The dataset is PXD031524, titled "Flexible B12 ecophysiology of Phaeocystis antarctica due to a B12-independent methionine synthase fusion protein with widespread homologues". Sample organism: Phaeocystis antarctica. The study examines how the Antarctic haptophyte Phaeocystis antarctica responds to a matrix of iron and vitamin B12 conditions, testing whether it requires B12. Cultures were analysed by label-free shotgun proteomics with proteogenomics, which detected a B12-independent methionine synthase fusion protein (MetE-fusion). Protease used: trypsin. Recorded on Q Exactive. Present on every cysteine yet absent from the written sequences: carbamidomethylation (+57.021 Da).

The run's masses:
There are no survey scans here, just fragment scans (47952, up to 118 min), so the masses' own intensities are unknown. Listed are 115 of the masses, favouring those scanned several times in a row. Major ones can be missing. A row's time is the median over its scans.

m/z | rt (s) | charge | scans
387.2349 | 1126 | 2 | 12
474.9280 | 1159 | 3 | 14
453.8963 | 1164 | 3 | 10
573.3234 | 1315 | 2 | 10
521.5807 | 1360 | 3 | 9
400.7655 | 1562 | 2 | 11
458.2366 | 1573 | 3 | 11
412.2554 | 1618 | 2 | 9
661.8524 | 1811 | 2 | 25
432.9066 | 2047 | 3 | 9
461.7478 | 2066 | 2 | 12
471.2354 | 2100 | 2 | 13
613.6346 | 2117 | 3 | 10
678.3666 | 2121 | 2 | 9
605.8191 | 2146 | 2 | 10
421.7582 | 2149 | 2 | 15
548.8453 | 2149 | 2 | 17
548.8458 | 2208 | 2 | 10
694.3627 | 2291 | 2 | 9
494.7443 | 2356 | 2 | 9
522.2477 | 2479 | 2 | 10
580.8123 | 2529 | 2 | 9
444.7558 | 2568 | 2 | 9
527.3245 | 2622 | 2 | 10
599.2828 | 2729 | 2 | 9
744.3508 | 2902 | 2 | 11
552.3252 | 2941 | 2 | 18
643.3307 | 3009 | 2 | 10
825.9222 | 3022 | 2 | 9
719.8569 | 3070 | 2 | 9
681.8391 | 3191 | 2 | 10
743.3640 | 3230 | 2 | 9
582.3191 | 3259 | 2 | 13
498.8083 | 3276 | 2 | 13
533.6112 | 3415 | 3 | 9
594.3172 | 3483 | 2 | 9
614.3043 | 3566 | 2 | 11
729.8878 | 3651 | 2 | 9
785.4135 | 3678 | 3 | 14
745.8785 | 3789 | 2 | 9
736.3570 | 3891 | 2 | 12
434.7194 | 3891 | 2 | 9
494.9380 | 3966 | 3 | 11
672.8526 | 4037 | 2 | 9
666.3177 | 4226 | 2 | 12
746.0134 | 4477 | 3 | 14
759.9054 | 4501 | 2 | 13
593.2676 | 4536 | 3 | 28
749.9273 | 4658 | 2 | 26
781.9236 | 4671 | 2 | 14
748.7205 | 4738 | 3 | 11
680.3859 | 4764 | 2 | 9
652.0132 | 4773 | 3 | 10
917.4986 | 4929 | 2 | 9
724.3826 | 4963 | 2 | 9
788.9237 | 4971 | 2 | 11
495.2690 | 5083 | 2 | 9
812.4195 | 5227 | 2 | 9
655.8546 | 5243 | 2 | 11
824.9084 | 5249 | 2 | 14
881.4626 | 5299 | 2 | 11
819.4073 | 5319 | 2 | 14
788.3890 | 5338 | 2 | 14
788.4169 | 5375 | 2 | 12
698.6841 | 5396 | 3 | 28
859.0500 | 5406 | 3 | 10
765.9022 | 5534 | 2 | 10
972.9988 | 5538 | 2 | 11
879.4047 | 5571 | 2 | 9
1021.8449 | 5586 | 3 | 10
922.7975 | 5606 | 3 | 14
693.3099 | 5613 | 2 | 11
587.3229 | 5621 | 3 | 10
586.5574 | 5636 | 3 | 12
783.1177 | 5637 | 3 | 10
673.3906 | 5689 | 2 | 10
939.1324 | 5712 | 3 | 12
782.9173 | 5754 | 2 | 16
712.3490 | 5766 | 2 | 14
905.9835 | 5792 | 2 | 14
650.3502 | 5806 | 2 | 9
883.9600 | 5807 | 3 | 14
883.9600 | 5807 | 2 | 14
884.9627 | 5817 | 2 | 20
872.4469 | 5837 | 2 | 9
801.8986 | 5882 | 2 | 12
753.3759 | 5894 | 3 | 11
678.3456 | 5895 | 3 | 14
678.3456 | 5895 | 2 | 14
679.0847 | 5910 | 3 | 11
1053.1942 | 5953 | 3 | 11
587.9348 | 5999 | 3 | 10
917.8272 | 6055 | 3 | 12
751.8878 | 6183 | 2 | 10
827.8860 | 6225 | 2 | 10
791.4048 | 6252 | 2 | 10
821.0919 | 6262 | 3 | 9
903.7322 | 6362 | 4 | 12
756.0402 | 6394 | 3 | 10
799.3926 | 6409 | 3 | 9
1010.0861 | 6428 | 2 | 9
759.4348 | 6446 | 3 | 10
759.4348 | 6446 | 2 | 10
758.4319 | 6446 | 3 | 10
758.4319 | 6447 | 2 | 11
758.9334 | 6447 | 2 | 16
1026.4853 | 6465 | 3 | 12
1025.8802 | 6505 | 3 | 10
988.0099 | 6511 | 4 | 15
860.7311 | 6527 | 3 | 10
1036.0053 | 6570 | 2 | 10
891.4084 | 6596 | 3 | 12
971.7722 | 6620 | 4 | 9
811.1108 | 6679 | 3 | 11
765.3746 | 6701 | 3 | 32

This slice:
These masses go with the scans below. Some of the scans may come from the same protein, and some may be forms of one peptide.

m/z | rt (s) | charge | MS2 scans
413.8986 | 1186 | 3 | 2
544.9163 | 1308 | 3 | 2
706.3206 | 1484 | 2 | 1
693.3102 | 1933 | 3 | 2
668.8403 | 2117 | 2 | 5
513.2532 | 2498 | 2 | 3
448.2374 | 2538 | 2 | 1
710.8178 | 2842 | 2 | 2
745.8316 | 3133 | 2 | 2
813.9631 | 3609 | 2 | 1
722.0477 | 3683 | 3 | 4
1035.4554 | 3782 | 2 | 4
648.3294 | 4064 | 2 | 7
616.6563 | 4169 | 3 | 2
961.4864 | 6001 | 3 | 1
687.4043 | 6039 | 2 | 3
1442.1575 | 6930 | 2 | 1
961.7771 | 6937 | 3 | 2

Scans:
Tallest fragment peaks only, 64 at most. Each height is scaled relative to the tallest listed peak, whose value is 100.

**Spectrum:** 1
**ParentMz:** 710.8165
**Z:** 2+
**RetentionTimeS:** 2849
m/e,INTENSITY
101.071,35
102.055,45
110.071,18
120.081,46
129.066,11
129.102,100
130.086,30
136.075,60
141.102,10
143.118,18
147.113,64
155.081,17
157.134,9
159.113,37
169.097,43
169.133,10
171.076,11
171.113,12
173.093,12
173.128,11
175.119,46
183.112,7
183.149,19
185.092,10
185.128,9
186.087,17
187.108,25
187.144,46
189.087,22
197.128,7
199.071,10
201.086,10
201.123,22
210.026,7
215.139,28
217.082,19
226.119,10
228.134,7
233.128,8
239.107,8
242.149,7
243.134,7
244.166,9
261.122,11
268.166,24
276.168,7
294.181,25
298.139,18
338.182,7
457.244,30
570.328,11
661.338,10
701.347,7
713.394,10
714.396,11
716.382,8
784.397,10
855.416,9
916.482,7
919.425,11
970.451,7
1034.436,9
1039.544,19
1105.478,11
Labelled peaks: 102.055: immonium E, 120.081: immonium F, 129.102: y1-H2O, 130.086: y1-NH3, 136.075: immonium Y, 147.113: y1, 159.113: a2, 169.097: b2-H2O, 187.108: b2, 276.168: y2-H2O, 294.181: y2, 298.139: b3-H2O, 457.244: y3, 570.328: y4, 919.425: y7, 970.451: y8-CH4SO, 1105.478: y9
Top candidate: VSEADSM(+15.99)DLYFK 0.99
Source protein: Proteasome subunit beta (PANT1444_LOCUS4347, A0A7S0E685)

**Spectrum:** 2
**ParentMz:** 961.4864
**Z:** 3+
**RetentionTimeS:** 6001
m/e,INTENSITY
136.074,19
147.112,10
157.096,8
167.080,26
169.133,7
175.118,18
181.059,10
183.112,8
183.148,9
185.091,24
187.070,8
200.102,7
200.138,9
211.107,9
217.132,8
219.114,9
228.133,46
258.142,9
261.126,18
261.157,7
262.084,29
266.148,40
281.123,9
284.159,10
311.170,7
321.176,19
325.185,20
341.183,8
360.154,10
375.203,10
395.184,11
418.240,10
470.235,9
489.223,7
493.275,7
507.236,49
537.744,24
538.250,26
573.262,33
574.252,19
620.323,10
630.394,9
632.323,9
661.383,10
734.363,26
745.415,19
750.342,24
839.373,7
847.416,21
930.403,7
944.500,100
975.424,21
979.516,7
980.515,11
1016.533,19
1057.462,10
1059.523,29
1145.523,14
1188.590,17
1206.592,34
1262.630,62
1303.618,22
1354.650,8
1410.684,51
Labelled peaks: no assignments
Top candidate: not identified
Part of the spectrum fits: NM(+15.99)ISGAAQADVALLM(+15.99)VPADGNFTTAIQK (3+), giving 147.112: y1, 262.084: b2, 661.383: y6, 975.424: b10, 979.516: y9, 1145.523: b12, 1262.630: y12

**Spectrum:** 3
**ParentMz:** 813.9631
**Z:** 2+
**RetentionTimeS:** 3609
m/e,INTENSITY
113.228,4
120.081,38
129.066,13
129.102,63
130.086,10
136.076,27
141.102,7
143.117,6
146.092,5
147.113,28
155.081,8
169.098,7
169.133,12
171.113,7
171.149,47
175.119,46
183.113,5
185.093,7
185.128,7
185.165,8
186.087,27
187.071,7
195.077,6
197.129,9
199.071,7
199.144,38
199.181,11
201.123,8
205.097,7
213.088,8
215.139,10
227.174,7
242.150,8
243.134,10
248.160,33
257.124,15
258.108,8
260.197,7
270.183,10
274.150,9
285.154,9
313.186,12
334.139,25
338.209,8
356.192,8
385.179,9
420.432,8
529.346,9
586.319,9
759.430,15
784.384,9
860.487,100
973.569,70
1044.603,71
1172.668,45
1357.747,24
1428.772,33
Labelled peaks: 129.066: internal AG, 143.117: internal VA-CO, 171.113: internal VA, 171.149: a2, 175.119: y1, 185.128: internal AI, 186.087: internal GQ, 197.129: internal IT-H2O, 199.144: b2, 199.181: internal LL-CO, 215.139: internal IT, 227.174: internal LL, 242.150: internal QL, 257.124: internal QQ, 258.108: internal EQ, 270.183: b3, 313.186: internal QAI, 356.192: internal VAGQ, 529.346: y4, 759.430: y6, 860.487: y7, 973.569: y8, 1044.603: y9, 1172.668: y10, 1357.747: y12, 1428.772: y13
Top candidate: VVAGQQAITTEQLLR 0.99
Source protein: Uncharacterized protein (PANT1444_LOCUS19508, A0A7S0I1W4)

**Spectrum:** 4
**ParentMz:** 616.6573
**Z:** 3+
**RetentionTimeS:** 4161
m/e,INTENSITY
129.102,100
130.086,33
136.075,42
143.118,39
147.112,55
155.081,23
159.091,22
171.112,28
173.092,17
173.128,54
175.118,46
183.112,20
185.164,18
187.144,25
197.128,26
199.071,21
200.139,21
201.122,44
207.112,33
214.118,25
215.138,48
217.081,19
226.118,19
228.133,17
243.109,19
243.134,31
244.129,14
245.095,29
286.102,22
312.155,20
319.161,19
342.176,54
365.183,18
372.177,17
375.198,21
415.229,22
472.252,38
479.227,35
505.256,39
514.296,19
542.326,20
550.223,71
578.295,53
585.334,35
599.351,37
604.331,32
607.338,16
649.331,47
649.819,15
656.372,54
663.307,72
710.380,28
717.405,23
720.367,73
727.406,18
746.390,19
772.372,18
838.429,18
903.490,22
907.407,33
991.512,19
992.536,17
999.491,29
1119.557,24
Labelled peaks: 129.102: y1-H2O, 130.086: y1-NH3, 147.112: y1, 200.139: y2-H2O, 201.122: y2-NH3, 214.118: b2, 342.176: b3, 365.183: y3, 415.229: y4-CH4SO, 479.227: y4, 514.296: y5-CH4SO, 578.295: y5, 585.334: y6-CH4SO, 649.331: y6, 656.372: y7-CH4SO, 720.367: y7
Top candidate: VNQIGSISESIAAVNM(+15.99)AK 0.90
Source protein: phosphopyruvate hydratase (PANT1444_LOCUS16982, A0A7S0HRZ2)

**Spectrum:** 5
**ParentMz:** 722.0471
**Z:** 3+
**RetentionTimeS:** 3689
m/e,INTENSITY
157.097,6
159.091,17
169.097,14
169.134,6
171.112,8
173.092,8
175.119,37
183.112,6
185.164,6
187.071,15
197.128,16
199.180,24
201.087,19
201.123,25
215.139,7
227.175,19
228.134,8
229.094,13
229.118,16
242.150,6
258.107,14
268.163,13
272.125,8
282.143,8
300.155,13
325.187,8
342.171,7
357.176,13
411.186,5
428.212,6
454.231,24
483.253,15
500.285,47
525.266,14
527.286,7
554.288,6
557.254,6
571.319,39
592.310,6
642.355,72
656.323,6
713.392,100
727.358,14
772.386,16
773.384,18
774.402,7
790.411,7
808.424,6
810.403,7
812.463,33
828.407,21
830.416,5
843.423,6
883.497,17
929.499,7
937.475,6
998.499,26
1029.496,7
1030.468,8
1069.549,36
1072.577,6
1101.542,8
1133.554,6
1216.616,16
Labelled peaks: 157.097: internal GV, 169.097: internal PA, 169.134: internal PV-CO, 171.112: internal VA, 173.092: internal AT, 175.119: y1, 187.071: internal GE, 197.128: internal PV, 201.087: internal AE, 201.123: a2, 228.134: internal AGV, 229.118: b2, 242.150: internal AVA, 258.107: internal EAG, 268.163: internal PAV, 272.125: internal AEA, 282.143: b3-H2O, 300.155: b3, 325.187: internal PAVG, 357.176: internal EAGV, 411.186: b4-H2O, 454.231: internal PAVGE, 483.253: y4-NH3, 500.285: y4, 525.266: internal PAVGEA, 554.288: y5-NH3, 557.254: b6, 571.319: y5, 642.355: y6, 656.323: b7, 713.392: y7, 727.358: b8, 810.403: b9-H2O, 812.463: y8, 828.407: b9, 883.497: y9, 1069.549: y11
Top candidate: EVAEAGVATPAVGEAVAAAPVER 0.99
Source protein: RRM domain-containing protein (PANT1444_LOCUS1263, A0A7S0HCA2)

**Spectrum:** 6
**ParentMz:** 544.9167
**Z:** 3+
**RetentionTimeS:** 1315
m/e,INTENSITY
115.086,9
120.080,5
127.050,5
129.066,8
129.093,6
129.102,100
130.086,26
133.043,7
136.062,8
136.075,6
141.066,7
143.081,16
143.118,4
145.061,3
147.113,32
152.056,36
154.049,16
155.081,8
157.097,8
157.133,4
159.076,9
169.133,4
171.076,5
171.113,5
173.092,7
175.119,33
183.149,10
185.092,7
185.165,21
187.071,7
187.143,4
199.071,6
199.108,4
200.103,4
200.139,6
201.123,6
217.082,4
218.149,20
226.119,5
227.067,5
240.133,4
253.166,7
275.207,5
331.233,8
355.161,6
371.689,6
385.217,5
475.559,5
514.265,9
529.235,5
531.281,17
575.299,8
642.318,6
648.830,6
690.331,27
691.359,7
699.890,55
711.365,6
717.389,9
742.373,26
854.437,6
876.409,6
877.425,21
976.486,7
Labelled peaks: 129.102: y1-H2O, 130.086: y1-NH3, 147.113: y1, 200.139: y2-H2O, 201.123: y2-NH3, 218.149: y2, 253.166: b2-NH3, 331.233: y3, 385.217: b3, 514.265: b4, 529.235: internal RDEQ, 575.299: y5, 642.318: b5, 690.331: y6
Top candidate: IRDEQDGEDDELAK 0.99
Source protein: Uncharacterized protein (PANT1444_LOCUS17086, A0A7S0HW06)

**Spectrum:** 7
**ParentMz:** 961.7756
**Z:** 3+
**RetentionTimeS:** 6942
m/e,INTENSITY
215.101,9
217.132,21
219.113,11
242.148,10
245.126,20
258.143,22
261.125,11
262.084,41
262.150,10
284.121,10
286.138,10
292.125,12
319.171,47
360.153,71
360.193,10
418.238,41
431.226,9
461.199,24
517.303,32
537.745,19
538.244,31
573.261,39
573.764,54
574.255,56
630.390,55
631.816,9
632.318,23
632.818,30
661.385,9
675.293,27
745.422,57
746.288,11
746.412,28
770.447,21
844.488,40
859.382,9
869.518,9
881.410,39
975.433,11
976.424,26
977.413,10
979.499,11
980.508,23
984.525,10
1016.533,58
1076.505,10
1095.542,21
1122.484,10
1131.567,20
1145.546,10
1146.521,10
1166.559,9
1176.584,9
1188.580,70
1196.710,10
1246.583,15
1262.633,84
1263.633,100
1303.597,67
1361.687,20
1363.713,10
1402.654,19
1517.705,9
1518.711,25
Labelled peaks: 245.126: y2-NH3, 258.143: a3, 262.150: y2, 286.138: b3, 319.171: y3, 360.153: internal PFD, 418.238: y4, 461.199: internal TPFD, 517.303: y5, 630.390: y6, 745.422: y7, 844.488: y8, 881.410: y17++, 1016.533: y10, 1122.484: b10, 1131.567: y11, 1188.580: y12, 1303.597: y13, 1402.654: y14, 1517.705: y15
Top candidate: GEVDDTYQITPFDVDGDGDVDLVVGSR 0.99
Source protein: VCBS repeat-containing protein (PANT1444_LOCUS16041, A0A7S0F2Q9)

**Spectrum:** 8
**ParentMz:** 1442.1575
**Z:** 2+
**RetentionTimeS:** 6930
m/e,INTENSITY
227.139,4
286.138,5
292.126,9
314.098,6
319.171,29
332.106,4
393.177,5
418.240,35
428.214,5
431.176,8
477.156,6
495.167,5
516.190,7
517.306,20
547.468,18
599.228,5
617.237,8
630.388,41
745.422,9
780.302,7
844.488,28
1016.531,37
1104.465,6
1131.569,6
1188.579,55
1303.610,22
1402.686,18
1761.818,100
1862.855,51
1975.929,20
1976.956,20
The same neutral mass as scan 7, at another charge and at about the same time. Recurring here: that scan's y5, y6, y7, y8, y10, y11, y12 and y13.
Labelled peaks: 286.138: b3, 292.126: internal YQ, 314.098: internal DDT-H2O, 319.171: y3, 332.106: internal DDT, 393.177: internal TYQ, 418.240: y4, 431.176: internal VDDT, 495.167: internal DDTY, 516.190: b5, 517.306: y5, 599.228: b6-H2O, 617.237: b6, 630.388: y6, 745.422: y7, 780.302: b7, 844.488: y8, 1016.531: y10, 1104.465: b10-H2O, 1131.569: y11, 1188.579: y12, 1303.610: y13, 1402.686: y14, 1761.818: y17, 1862.855: y18, 1975.929: y19
Top candidate: GEVDDTYQITPFDVDGDGDVDLVVGSR 0.99
Source protein: VCBS repeat-containing protein (PANT1444_LOCUS16041, A0A7S0F2Q9)

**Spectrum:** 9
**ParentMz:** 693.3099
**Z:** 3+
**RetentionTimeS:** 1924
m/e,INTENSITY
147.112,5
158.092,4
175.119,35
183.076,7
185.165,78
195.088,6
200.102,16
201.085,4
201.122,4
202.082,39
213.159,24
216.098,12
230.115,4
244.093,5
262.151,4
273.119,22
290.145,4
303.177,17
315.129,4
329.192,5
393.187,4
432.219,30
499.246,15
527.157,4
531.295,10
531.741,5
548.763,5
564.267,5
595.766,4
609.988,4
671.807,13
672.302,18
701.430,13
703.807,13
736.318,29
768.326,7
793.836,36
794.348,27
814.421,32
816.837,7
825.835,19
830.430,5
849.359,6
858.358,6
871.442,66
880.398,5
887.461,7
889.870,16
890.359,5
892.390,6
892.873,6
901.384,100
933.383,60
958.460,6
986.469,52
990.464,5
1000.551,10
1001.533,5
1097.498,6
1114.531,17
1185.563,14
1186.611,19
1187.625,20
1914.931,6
Labelled peaks: 158.092: y1-NH3, 175.119: y1, 185.165: a2, 213.159: b2, 329.192: y3-CH4SO, 393.187: y3, 595.766: y9++, 671.807: y11-CH4SO++, 703.807: y11++, 768.326: y12++, 793.836: y13-CH4SO++, 816.837: y13-H2O++, 825.835: y13++, 889.870: y14++, 901.384: y15-CH4SO++, 933.383: y15++
Top candidate: VLSQDESEEGYRYEAM(+15.99)R 0.99
Source protein: Uncharacterized protein (PANT1444_LOCUS19508, A0A7S0I1W4)
Probably co-isolated: SNAQDGPWVEQR (2+), giving 202.082: b2, 273.119: b3, 303.177: y2, 432.219: y3, 814.421: y6, 871.442: y7, 986.469: y8, 1114.531: y9, 1185.563: y10

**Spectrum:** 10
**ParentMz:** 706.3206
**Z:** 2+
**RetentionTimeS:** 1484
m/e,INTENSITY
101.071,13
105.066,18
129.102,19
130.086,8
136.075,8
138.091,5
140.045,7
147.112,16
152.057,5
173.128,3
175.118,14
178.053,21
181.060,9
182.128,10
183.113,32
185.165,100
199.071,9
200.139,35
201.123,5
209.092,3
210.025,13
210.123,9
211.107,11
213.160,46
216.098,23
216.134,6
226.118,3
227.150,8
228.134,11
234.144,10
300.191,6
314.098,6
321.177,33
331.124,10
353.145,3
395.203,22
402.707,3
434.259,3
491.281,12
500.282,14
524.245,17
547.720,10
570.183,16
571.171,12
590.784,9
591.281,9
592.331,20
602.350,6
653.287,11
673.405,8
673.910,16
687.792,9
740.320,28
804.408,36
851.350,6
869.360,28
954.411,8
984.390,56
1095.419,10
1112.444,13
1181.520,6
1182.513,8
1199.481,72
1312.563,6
Labelled peaks: 101.071: immonium Q, 136.075: immonium Y, 173.128: internal LS-CO, 175.118: y1, 183.113: internal LS-H2O, 185.165: a2, 201.123: internal LS, 213.160: b2, 216.098: internal SQ, 300.191: b3, 331.124: internal SQD, 395.203: y3, 524.245: y4, 547.720: y9-H2O++, 653.287: y5, 740.320: y6, 851.350: y7-H2O, 869.360: y7, 984.390: y8, 1095.419: y9-NH3, 1112.444: y9, 1199.481: y10, 1312.563: y11
Top candidate: VLSQDESEEGYR 0.99
Source protein: Uncharacterized protein (PANT1444_LOCUS19508, A0A7S0I1W4)

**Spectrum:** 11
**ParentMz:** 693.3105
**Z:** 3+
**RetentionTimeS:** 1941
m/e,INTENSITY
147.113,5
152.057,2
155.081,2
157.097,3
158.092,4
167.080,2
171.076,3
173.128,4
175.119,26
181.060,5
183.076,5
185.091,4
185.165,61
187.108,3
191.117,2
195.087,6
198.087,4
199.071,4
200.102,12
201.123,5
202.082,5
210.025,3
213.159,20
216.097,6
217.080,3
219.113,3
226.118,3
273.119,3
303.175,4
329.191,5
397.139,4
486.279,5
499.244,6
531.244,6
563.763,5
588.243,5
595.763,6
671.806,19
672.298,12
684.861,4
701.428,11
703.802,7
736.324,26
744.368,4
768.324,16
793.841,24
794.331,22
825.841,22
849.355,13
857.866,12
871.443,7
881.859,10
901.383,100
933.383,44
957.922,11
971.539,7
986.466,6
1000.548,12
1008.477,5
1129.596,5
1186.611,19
The same precursor as scan 9 and at about the same time. The peaks in common include scan 9's b2, y1, y9++, y11++, y12++, y13++ and y15++.
Labelled peaks: 158.092: y1-NH3, 175.119: y1, 185.165: a2, 213.159: b2, 329.191: y3-CH4SO, 499.244: y8-CH4SO++, 531.244: y8++, 563.763: y9-CH4SO++, 595.763: y9++, 671.806: y11-CH4SO++, 703.802: y11++, 736.324: y12-CH4SO++, 768.324: y12++, 793.841: y13-CH4SO++, 825.841: y13++, 901.383: y15-CH4SO++, 933.383: y15++
Top candidate: VLSQDESEEGYRYEAM(+15.99)R 0.90
Source protein: Uncharacterized protein (PANT1444_LOCUS19508, A0A7S0I1W4)

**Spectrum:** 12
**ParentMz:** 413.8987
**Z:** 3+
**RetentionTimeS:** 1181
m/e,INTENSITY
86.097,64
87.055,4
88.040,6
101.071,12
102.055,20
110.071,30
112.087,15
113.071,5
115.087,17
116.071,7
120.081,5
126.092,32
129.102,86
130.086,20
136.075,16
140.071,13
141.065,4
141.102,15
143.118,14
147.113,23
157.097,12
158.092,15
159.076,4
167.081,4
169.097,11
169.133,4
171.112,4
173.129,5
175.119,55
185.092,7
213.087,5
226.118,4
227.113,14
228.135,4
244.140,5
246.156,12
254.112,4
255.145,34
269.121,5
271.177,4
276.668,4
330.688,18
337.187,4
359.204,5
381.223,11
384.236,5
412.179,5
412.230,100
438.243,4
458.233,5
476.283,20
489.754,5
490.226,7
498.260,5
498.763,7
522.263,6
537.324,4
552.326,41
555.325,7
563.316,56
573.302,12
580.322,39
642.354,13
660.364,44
Labelled peaks: 86.097: immonium L/I, 112.087: immonium R-NH3, 141.102: internal PA-CO, 157.097: internal PS-CO, 158.092: y1-NH3, 167.081: internal PS-H2O, 169.097: internal PA, 175.119: y1, 185.092: internal PS, 227.113: b2-NH3, 244.140: b2, 255.145: b5++, 271.177: y2-NH3, 330.688: y6++, 337.187: internal PAPA, 384.236: a4, 412.230: b4, 476.283: y4, 552.326: a6, 563.316: y5, 580.322: b6, 642.354: y6-H2O, 660.364: y6
Top candidate: SRPAPAPSSTLR 0.99
Source protein: Uncharacterized protein (PANT1444_LOCUS19391, A0A7S0I1L3)

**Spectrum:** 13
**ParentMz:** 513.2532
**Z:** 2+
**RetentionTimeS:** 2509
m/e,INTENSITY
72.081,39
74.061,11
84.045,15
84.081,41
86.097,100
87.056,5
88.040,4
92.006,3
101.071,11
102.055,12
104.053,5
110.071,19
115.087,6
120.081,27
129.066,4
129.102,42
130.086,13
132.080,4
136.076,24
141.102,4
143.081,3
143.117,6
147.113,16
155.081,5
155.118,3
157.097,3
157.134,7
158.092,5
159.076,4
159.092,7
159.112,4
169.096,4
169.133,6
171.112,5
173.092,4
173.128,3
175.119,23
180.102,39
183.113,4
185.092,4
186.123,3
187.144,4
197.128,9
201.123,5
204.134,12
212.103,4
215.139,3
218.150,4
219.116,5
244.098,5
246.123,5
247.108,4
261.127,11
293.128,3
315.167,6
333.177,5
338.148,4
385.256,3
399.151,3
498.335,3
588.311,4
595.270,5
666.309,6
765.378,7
Labelled peaks: 72.081: immonium V, 84.045: immonium E-H2O, 84.081: immonium K-NH3, 86.097: immonium L/I, 88.040: immonium D, 102.055: immonium E, 104.053: immonium M, 120.081: immonium F, 129.102: y1-H2O, 130.086: y1-NH3, 147.113: y1, 186.123: y2-H2O, 197.128: b2-CH4SO, 204.134: y2, 261.127: b2, 315.167: y3-H2O, 333.177: y3, 595.270: y5, 666.309: y6, 765.378: y7
Top candidate: LM(+15.99)VAFDEGK 0.99
Source protein: OBG-type G domain-containing protein (PANT1444_LOCUS7482, A0A7S0HHZ6)

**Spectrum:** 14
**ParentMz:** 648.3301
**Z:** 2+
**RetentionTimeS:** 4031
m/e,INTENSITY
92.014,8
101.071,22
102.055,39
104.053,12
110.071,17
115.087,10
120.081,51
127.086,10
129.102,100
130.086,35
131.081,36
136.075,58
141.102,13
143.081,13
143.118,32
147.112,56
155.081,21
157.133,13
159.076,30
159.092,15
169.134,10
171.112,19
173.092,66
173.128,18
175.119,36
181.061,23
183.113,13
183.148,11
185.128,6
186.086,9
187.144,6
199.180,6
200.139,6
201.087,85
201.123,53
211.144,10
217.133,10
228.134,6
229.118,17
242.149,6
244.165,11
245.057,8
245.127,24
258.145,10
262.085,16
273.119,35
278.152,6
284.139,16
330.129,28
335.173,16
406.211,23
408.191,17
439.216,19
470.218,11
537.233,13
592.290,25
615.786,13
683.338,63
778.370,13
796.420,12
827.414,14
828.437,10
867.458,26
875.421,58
Labelled peaks: 102.055: immonium E, 120.081: immonium F, 129.102: y1-H2O, 130.086: y1-NH3, 136.075: immonium Y, 147.112: y1, 173.092: a2, 201.087: b2, 258.145: y2-H2O, 330.129: b3, 408.191: internal PFY, 439.216: y3, 537.233: internal PFYE, 683.338: y5, 796.420: y6, 867.458: y7
Top candidate: AEEVALPFYEK 0.99
Source protein: Uncharacterized protein (PANT1444_LOCUS19508, A0A7S0I1W4)
Probably co-isolated: SANM(+15.99)PWWAGMK (2+), giving 159.076: b2, 273.119: b3, 278.152: y2, 335.173: y3, 406.211: y4, 592.290: y5, 778.370: y6, 875.421: y7

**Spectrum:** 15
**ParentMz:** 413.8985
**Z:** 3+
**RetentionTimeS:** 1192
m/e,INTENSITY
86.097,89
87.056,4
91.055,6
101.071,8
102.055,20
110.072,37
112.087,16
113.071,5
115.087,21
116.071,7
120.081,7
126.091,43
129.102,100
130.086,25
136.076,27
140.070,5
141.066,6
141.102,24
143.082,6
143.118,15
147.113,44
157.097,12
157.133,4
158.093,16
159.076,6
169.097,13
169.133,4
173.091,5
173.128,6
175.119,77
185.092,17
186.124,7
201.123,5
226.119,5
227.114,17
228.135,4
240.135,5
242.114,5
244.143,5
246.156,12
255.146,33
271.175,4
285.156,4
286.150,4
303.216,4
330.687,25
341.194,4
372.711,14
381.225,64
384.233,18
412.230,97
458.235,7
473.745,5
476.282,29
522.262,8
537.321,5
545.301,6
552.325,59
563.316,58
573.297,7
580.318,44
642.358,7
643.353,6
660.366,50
The same precursor as scan 12 and at about the same time. The peaks in common include scan 12's b4, b5++, b6, y1, y4, y5, y6 and y6++.
Labelled peaks: 86.097: immonium L/I, 112.087: immonium R-NH3, 141.102: internal PA-CO, 157.097: internal PS-CO, 158.093: y1-NH3, 169.097: internal PA, 175.119: y1, 185.092: internal PS, 186.124: y3-H2O++, 227.114: b2-NH3, 240.135: internal APA, 244.143: b2, 255.146: b5++, 271.175: y2-NH3, 330.687: y6++, 341.194: b3, 384.233: a4, 412.230: b4, 476.282: y4, 545.301: y5-H2O, 552.325: a6, 563.316: y5, 580.318: b6, 642.358: y6-H2O, 660.366: y6
Top candidate: SRPAPAPSSTLR 0.99
Source protein: Uncharacterized protein (PANT1444_LOCUS19391, A0A7S0I1L3)

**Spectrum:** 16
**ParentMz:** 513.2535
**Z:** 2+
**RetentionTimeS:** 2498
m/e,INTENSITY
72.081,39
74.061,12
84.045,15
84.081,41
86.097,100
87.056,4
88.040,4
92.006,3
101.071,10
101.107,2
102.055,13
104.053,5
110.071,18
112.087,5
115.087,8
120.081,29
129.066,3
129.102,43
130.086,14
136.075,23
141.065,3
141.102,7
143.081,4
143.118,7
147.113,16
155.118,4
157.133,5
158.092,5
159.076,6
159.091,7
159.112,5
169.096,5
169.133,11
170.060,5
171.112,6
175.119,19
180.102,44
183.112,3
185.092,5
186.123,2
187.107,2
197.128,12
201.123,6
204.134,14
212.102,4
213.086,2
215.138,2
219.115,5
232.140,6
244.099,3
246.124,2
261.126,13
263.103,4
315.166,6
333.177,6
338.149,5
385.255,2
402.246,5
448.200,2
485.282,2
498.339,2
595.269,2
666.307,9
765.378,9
The same precursor as scan 13 and at about the same time. The peaks in common include scan 13's b2, y1, y2, y3, y5, y6 and y7.
Labelled peaks: 72.081: immonium V, 84.045: immonium E-H2O, 84.081: immonium K-NH3, 86.097: immonium L/I, 88.040: immonium D, 101.107: immonium K, 102.055: immonium E, 104.053: immonium M, 120.081: immonium F, 129.102: y1-H2O, 130.086: y1-NH3, 147.113: y1, 186.123: y2-H2O, 187.107: y2-NH3, 197.128: b2-CH4SO, 204.134: y2, 261.126: b2, 315.166: y3-H2O, 333.177: y3, 448.200: y4, 595.269: y5, 666.307: y6, 765.378: y7
Top candidate: LM(+15.99)VAFDEGK 0.99
Source protein: OBG-type G domain-containing protein (PANT1444_LOCUS7482, A0A7S0HHZ6)

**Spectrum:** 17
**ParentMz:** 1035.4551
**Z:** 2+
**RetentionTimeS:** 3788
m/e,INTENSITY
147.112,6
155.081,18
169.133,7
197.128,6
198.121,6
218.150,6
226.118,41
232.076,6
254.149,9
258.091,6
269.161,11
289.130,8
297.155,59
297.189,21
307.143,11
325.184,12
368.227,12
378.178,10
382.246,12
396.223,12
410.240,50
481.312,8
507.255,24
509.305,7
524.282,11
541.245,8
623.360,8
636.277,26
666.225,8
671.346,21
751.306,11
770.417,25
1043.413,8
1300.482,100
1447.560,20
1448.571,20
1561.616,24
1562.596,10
Labelled peaks: 155.081: internal PG, 169.133: a2, 197.128: b2, 218.150: y2, 226.118: internal PGA, 254.149: b3, 258.091: internal PC, 289.130: internal CK, 297.155: internal PGAA, 297.189: a4, 325.184: b4, 368.227: a5, 378.178: y3, 396.223: b5, 410.240: internal PGAAL, 481.312: a6, 509.305: b6, 524.282: internal PGAALN, 623.360: b7, 636.277: y6, 751.306: y7, 770.417: b8, 1043.413: y9, 1300.482: y11, 1447.560: y12, 1448.571: y12 isotope, 1561.616: y13
Top candidate: VPGAALNFPCYEDGSNCKA 0.99
Source protein: Peptidase C1A papain C-terminal domain-containing protein (PANT1444_LOCUS11205, A0A7S0ENQ6)

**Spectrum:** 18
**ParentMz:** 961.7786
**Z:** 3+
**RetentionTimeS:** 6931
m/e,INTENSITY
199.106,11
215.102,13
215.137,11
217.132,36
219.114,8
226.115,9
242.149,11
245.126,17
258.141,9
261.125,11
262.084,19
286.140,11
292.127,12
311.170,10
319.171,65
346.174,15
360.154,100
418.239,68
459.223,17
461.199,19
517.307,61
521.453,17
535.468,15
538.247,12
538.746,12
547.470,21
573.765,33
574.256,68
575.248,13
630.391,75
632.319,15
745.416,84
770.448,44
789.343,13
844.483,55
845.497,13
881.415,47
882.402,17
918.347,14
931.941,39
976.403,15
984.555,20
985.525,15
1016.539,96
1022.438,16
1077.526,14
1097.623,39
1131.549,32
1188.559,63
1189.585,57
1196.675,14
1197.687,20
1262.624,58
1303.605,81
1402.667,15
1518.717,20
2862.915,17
The same precursor as scan 7 and at about the same time. The peaks in common include that scan's y6, y7, y8, y10, y11, y13, y14 and y17++.
Labelled peaks: 199.106: internal TP, 215.102: internal VD, 215.137: internal IT, 242.149: internal QI, 245.126: y2-NH3, 258.141: a3, 286.140: b3, 292.127: internal YQ, 319.171: y3, 346.174: internal TPF, 360.154: internal PFD, 418.239: y4, 459.223: internal PFDV, 461.199: internal TPFD, 517.307: y5, 630.391: y6, 745.416: y7, 844.483: y8, 881.415: y17++, 931.941: y18++, 1016.539: y10, 1131.549: y11, 1303.605: y13, 1402.667: y14
Top candidate: GEVDDTYQITPFDVDGDGDVDLVVGSR 0.99
Source protein: VCBS repeat-containing protein (PANT1444_LOCUS16041, A0A7S0F2Q9)

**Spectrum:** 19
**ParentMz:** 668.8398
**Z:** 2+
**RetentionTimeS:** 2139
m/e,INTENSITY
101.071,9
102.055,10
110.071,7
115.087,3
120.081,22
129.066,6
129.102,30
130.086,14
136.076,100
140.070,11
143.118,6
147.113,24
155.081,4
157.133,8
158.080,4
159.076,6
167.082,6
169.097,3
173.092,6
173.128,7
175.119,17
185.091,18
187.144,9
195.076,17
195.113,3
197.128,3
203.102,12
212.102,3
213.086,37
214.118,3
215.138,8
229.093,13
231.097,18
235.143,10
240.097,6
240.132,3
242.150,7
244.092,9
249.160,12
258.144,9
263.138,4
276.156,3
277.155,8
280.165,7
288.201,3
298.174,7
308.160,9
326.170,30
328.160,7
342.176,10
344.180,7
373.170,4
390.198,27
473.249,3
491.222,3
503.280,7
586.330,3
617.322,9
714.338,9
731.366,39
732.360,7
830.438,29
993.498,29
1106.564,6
Labelled peaks: 102.055: a1, 129.102: y1-H2O, 130.086: y1-NH3, 136.076: immonium Y, 147.113: y1, 187.144: internal TI-CO, 197.128: internal TI-H2O, 203.102: a2, 213.086: b2-H2O, 214.118: internal VN, 215.138: internal TI, 229.093: internal NN, 231.097: b2, 235.143: internal YV-CO, 244.092: internal NE, 249.160: internal IY-CO, 258.144: y2-H2O, 263.138: internal YV, 276.156: y2, 277.155: internal IY, 326.170: b3-H2O, 328.160: internal VNN, 342.176: internal NNI, 344.180: b3, 373.170: y3-NH3, 390.198: y3, 491.222: internal YVNN, 503.280: y4, 617.322: y5, 714.338: y6-NH3, 731.366: y6, 830.438: y7, 993.498: y8
Top candidate: ETIYVNNINEK 0.99
Source protein: RRM domain-containing protein (PANT1444_LOCUS1263, A0A7S0HCA2)

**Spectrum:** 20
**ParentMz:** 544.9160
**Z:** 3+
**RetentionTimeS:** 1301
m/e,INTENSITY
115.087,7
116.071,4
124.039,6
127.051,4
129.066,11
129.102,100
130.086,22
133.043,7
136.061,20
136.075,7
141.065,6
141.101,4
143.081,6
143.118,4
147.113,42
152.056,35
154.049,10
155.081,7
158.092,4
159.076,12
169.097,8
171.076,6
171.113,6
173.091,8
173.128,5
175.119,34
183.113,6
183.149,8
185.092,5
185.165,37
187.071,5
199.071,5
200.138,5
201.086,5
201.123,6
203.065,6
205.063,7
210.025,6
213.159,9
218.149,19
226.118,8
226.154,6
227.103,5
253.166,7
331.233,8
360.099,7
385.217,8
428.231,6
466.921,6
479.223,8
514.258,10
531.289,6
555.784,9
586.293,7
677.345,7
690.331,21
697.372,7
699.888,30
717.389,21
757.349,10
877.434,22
The same precursor as scan 6 and at about the same time. Shared peaks include scan 6's b3, b4, y1, y2, y3 and y6.
Labelled peaks: 129.102: y1-H2O, 130.086: y1-NH3, 147.113: y1, 200.138: y2-H2O, 201.123: y2-NH3, 218.149: y2, 253.166: b2-NH3, 331.233: y3, 385.217: b3, 514.258: b4, 690.331: y6, 757.349: b6
Top candidate: IRDEQDGEDDELAK 0.99
Source protein: Uncharacterized protein (PANT1444_LOCUS17086, A0A7S0HW06)

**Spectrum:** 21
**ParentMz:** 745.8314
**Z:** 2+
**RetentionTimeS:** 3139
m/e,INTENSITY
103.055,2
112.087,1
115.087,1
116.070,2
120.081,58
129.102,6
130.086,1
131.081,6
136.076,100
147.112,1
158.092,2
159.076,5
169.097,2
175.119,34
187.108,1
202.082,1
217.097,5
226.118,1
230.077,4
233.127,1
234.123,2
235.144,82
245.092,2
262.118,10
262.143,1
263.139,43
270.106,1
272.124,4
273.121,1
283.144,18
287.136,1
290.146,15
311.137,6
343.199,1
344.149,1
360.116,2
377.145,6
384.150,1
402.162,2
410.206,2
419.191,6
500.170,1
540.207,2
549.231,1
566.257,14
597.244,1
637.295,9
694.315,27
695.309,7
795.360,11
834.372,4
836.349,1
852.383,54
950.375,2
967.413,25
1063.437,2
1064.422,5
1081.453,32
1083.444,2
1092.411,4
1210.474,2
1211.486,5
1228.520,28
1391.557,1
Labelled peaks: 112.087: immonium R-NH3, 120.081: immonium F, 131.081: internal GT-CO, 136.076: immonium Y, 158.092: y1-NH3, 159.076: internal GT, 175.119: y1, 202.082: internal ND-CO, 230.077: internal ND, 234.123: internal FN-CO, 235.144: a2, 262.118: internal FN, 263.139: b2, 273.121: y2-NH3, 283.144: internal YF-CO, 287.136: internal GTGA, 290.146: y2, 311.137: internal YF, 377.145: internal FND, 402.162: y3-NH3, 410.206: b3, 419.191: y3, 540.207: internal YFND, 549.231: y4-NH3, 566.257: y4, 637.295: y5, 694.315: y6, 795.360: y7, 834.372: y8-H2O, 836.349: b8-H2O, 852.383: y8, 950.375: y9-NH3, 967.413: y9, 1063.437: y10-H2O, 1064.422: y10-NH3, 1081.453: y10, 1211.486: y11-NH3, 1228.520: y11
Top candidate: VYFNDGTGAFEDR 0.99
Source protein: VCBS repeat-containing protein (PANT1444_LOCUS16041, A0A7S0F2Q9)

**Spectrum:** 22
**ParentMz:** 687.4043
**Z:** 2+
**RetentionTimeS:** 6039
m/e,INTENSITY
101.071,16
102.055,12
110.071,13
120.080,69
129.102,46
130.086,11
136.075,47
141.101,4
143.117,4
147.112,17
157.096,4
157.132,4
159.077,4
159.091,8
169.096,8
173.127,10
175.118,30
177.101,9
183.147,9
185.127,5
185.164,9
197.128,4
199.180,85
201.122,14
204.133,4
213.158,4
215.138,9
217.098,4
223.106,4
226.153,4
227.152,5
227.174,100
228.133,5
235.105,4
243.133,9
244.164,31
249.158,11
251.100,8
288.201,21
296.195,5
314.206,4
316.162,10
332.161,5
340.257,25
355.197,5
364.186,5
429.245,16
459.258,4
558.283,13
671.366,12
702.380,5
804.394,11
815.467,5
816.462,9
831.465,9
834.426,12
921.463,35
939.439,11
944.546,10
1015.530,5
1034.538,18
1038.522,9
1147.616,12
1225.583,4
Labelled peaks: 101.071: immonium Q, 102.055: immonium E, 129.102: y1-H2O, 130.086: y1-NH3, 136.075: immonium Y, 147.112: y1, 173.127: internal LS-CO, 199.180: a2, 201.122: internal LS, 215.138: internal LE-CO, 223.106: internal SY-CO, 226.153: y2-H2O, 227.174: b2, 243.133: internal LE, 244.164: y2, 251.100: internal SY, 296.195: internal LLS-H2O, 314.206: internal LLS, 340.257: b3, 355.197: y3-NH3, 364.186: internal LSY, 429.245: y4, 558.283: y5, 671.366: y6, 834.426: y7, 921.463: y8, 1034.538: y9, 1147.616: y10
Top candidate: LLLLSYLEGQPK 0.99
Source protein: Uncharacterized protein (PANT1444_LOCUS19508, A0A7S0I1W4)

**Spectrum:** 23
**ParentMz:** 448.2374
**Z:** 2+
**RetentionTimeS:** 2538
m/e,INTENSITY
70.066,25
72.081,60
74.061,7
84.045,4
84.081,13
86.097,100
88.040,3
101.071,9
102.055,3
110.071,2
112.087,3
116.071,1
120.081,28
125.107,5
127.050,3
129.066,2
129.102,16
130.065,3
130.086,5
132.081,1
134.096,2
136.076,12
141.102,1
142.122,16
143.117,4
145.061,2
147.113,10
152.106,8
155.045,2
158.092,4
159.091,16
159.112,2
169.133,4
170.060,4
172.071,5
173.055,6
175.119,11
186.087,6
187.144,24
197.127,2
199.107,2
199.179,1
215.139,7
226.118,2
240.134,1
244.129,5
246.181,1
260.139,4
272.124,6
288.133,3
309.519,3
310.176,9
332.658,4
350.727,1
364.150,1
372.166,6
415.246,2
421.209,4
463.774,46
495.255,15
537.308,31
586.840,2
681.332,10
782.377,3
Labelled peaks: 74.061: immonium T, 84.045: immonium Q-NH3, 84.081: immonium K-NH3, 86.097: immonium L/I, 101.071: immonium Q, 129.102: y1-H2O, 130.086: y1-NH3, 136.076: immonium Y, 147.113: y1, 159.091: immonium W, 187.144: a2, 197.127: b2-H2O, 215.139: b2, 310.176: y2, 332.658: y5-NH3++, 372.166: internal WGQ, 421.209: y3-NH3, 495.255: y4, 681.332: y5, 782.377: y6
Top candidate: LTWGQYK 0.98
Source protein: VCBS repeat-containing protein (PANT1444_LOCUS16041, A0A7S0F2Q9)

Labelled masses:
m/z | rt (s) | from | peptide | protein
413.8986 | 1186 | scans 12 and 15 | SRPAPAPSSTLR | Uncharacterized protein (A0A7S0I1L3)
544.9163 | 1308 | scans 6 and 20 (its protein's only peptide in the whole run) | IRDEQDGEDDELAK | Uncharacterized protein (A0A7S0HW06) (rests on one peptide)
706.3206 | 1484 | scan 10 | VLSQDESEEGYR | Uncharacterized protein (A0A7S0I1W4)
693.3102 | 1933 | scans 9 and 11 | VLSQDESEEGYRYEAM(+15.99)R | Uncharacterized protein (A0A7S0I1W4)
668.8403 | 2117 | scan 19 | ETIYVNNINEK | RRM domain-containing protein (A0A7S0HCA2)
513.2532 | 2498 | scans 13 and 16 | LM(+15.99)VAFDEGK | OBG-type G domain-containing protein (A0A7S0HHZ6)
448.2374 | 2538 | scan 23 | LTWGQYK | VCBS repeat-containing protein (A0A7S0F2Q9)
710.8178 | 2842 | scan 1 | VSEADSM(+15.99)DLYFK | Proteasome subunit beta (A0A7S0E685)
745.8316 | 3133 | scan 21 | VYFNDGTGAFEDR | VCBS repeat-containing protein (A0A7S0F2Q9)
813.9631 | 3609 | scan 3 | VVAGQQAITTEQLLR | Uncharacterized protein (A0A7S0I1W4)
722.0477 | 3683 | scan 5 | EVAEAGVATPAVGEAVAAAPVER | RRM domain-containing protein (A0A7S0HCA2)
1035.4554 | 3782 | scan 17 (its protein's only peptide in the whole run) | VPGAALNFPCYEDGSNCKA | Peptidase C1A papain C-terminal domain-containing protein (A0A7S0ENQ6) (rests on one peptide)
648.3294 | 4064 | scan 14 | AEEVALPFYEK | Uncharacterized protein (A0A7S0I1W4)
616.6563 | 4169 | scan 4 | VNQIGSISESIAAVNM(+15.99)AK | phosphopyruvate hydratase (A0A7S0HRZ2)
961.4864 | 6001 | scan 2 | unassigned | -
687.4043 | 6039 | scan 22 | LLLLSYLEGQPK | Uncharacterized protein (A0A7S0I1W4)
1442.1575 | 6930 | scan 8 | GEVDDTYQITPFDVDGDGDVDLVVGSR | VCBS repeat-containing protein (A0A7S0F2Q9)
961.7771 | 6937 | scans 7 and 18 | GEVDDTYQITPFDVDGDGDVDLVVGSR | VCBS repeat-containing protein (A0A7S0F2Q9)

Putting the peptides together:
- Scans 3, 9, 10, 11, 14 and 22: 5 peptides of Uncharacterized protein (PANT1444_LOCUS19508, A0A7S0I1W4). These scans cover residues 236-252, 268-278, 283-297 and 499-510 of its 557 residues.
- Scans 5 and 19: 2 peptides of RRM domain-containing protein (PANT1444_LOCUS1263, A0A7S0HCA2). These scans cover residues 37-47 and 160-182 of its 271 residues.
- Scans 7, 8, 18, 21 and 23: 3 peptides of VCBS repeat-containing protein (PANT1444_LOCUS16041, A0A7S0F2Q9). These scans cover residues 94-127 and 133-145 of its 242 residues.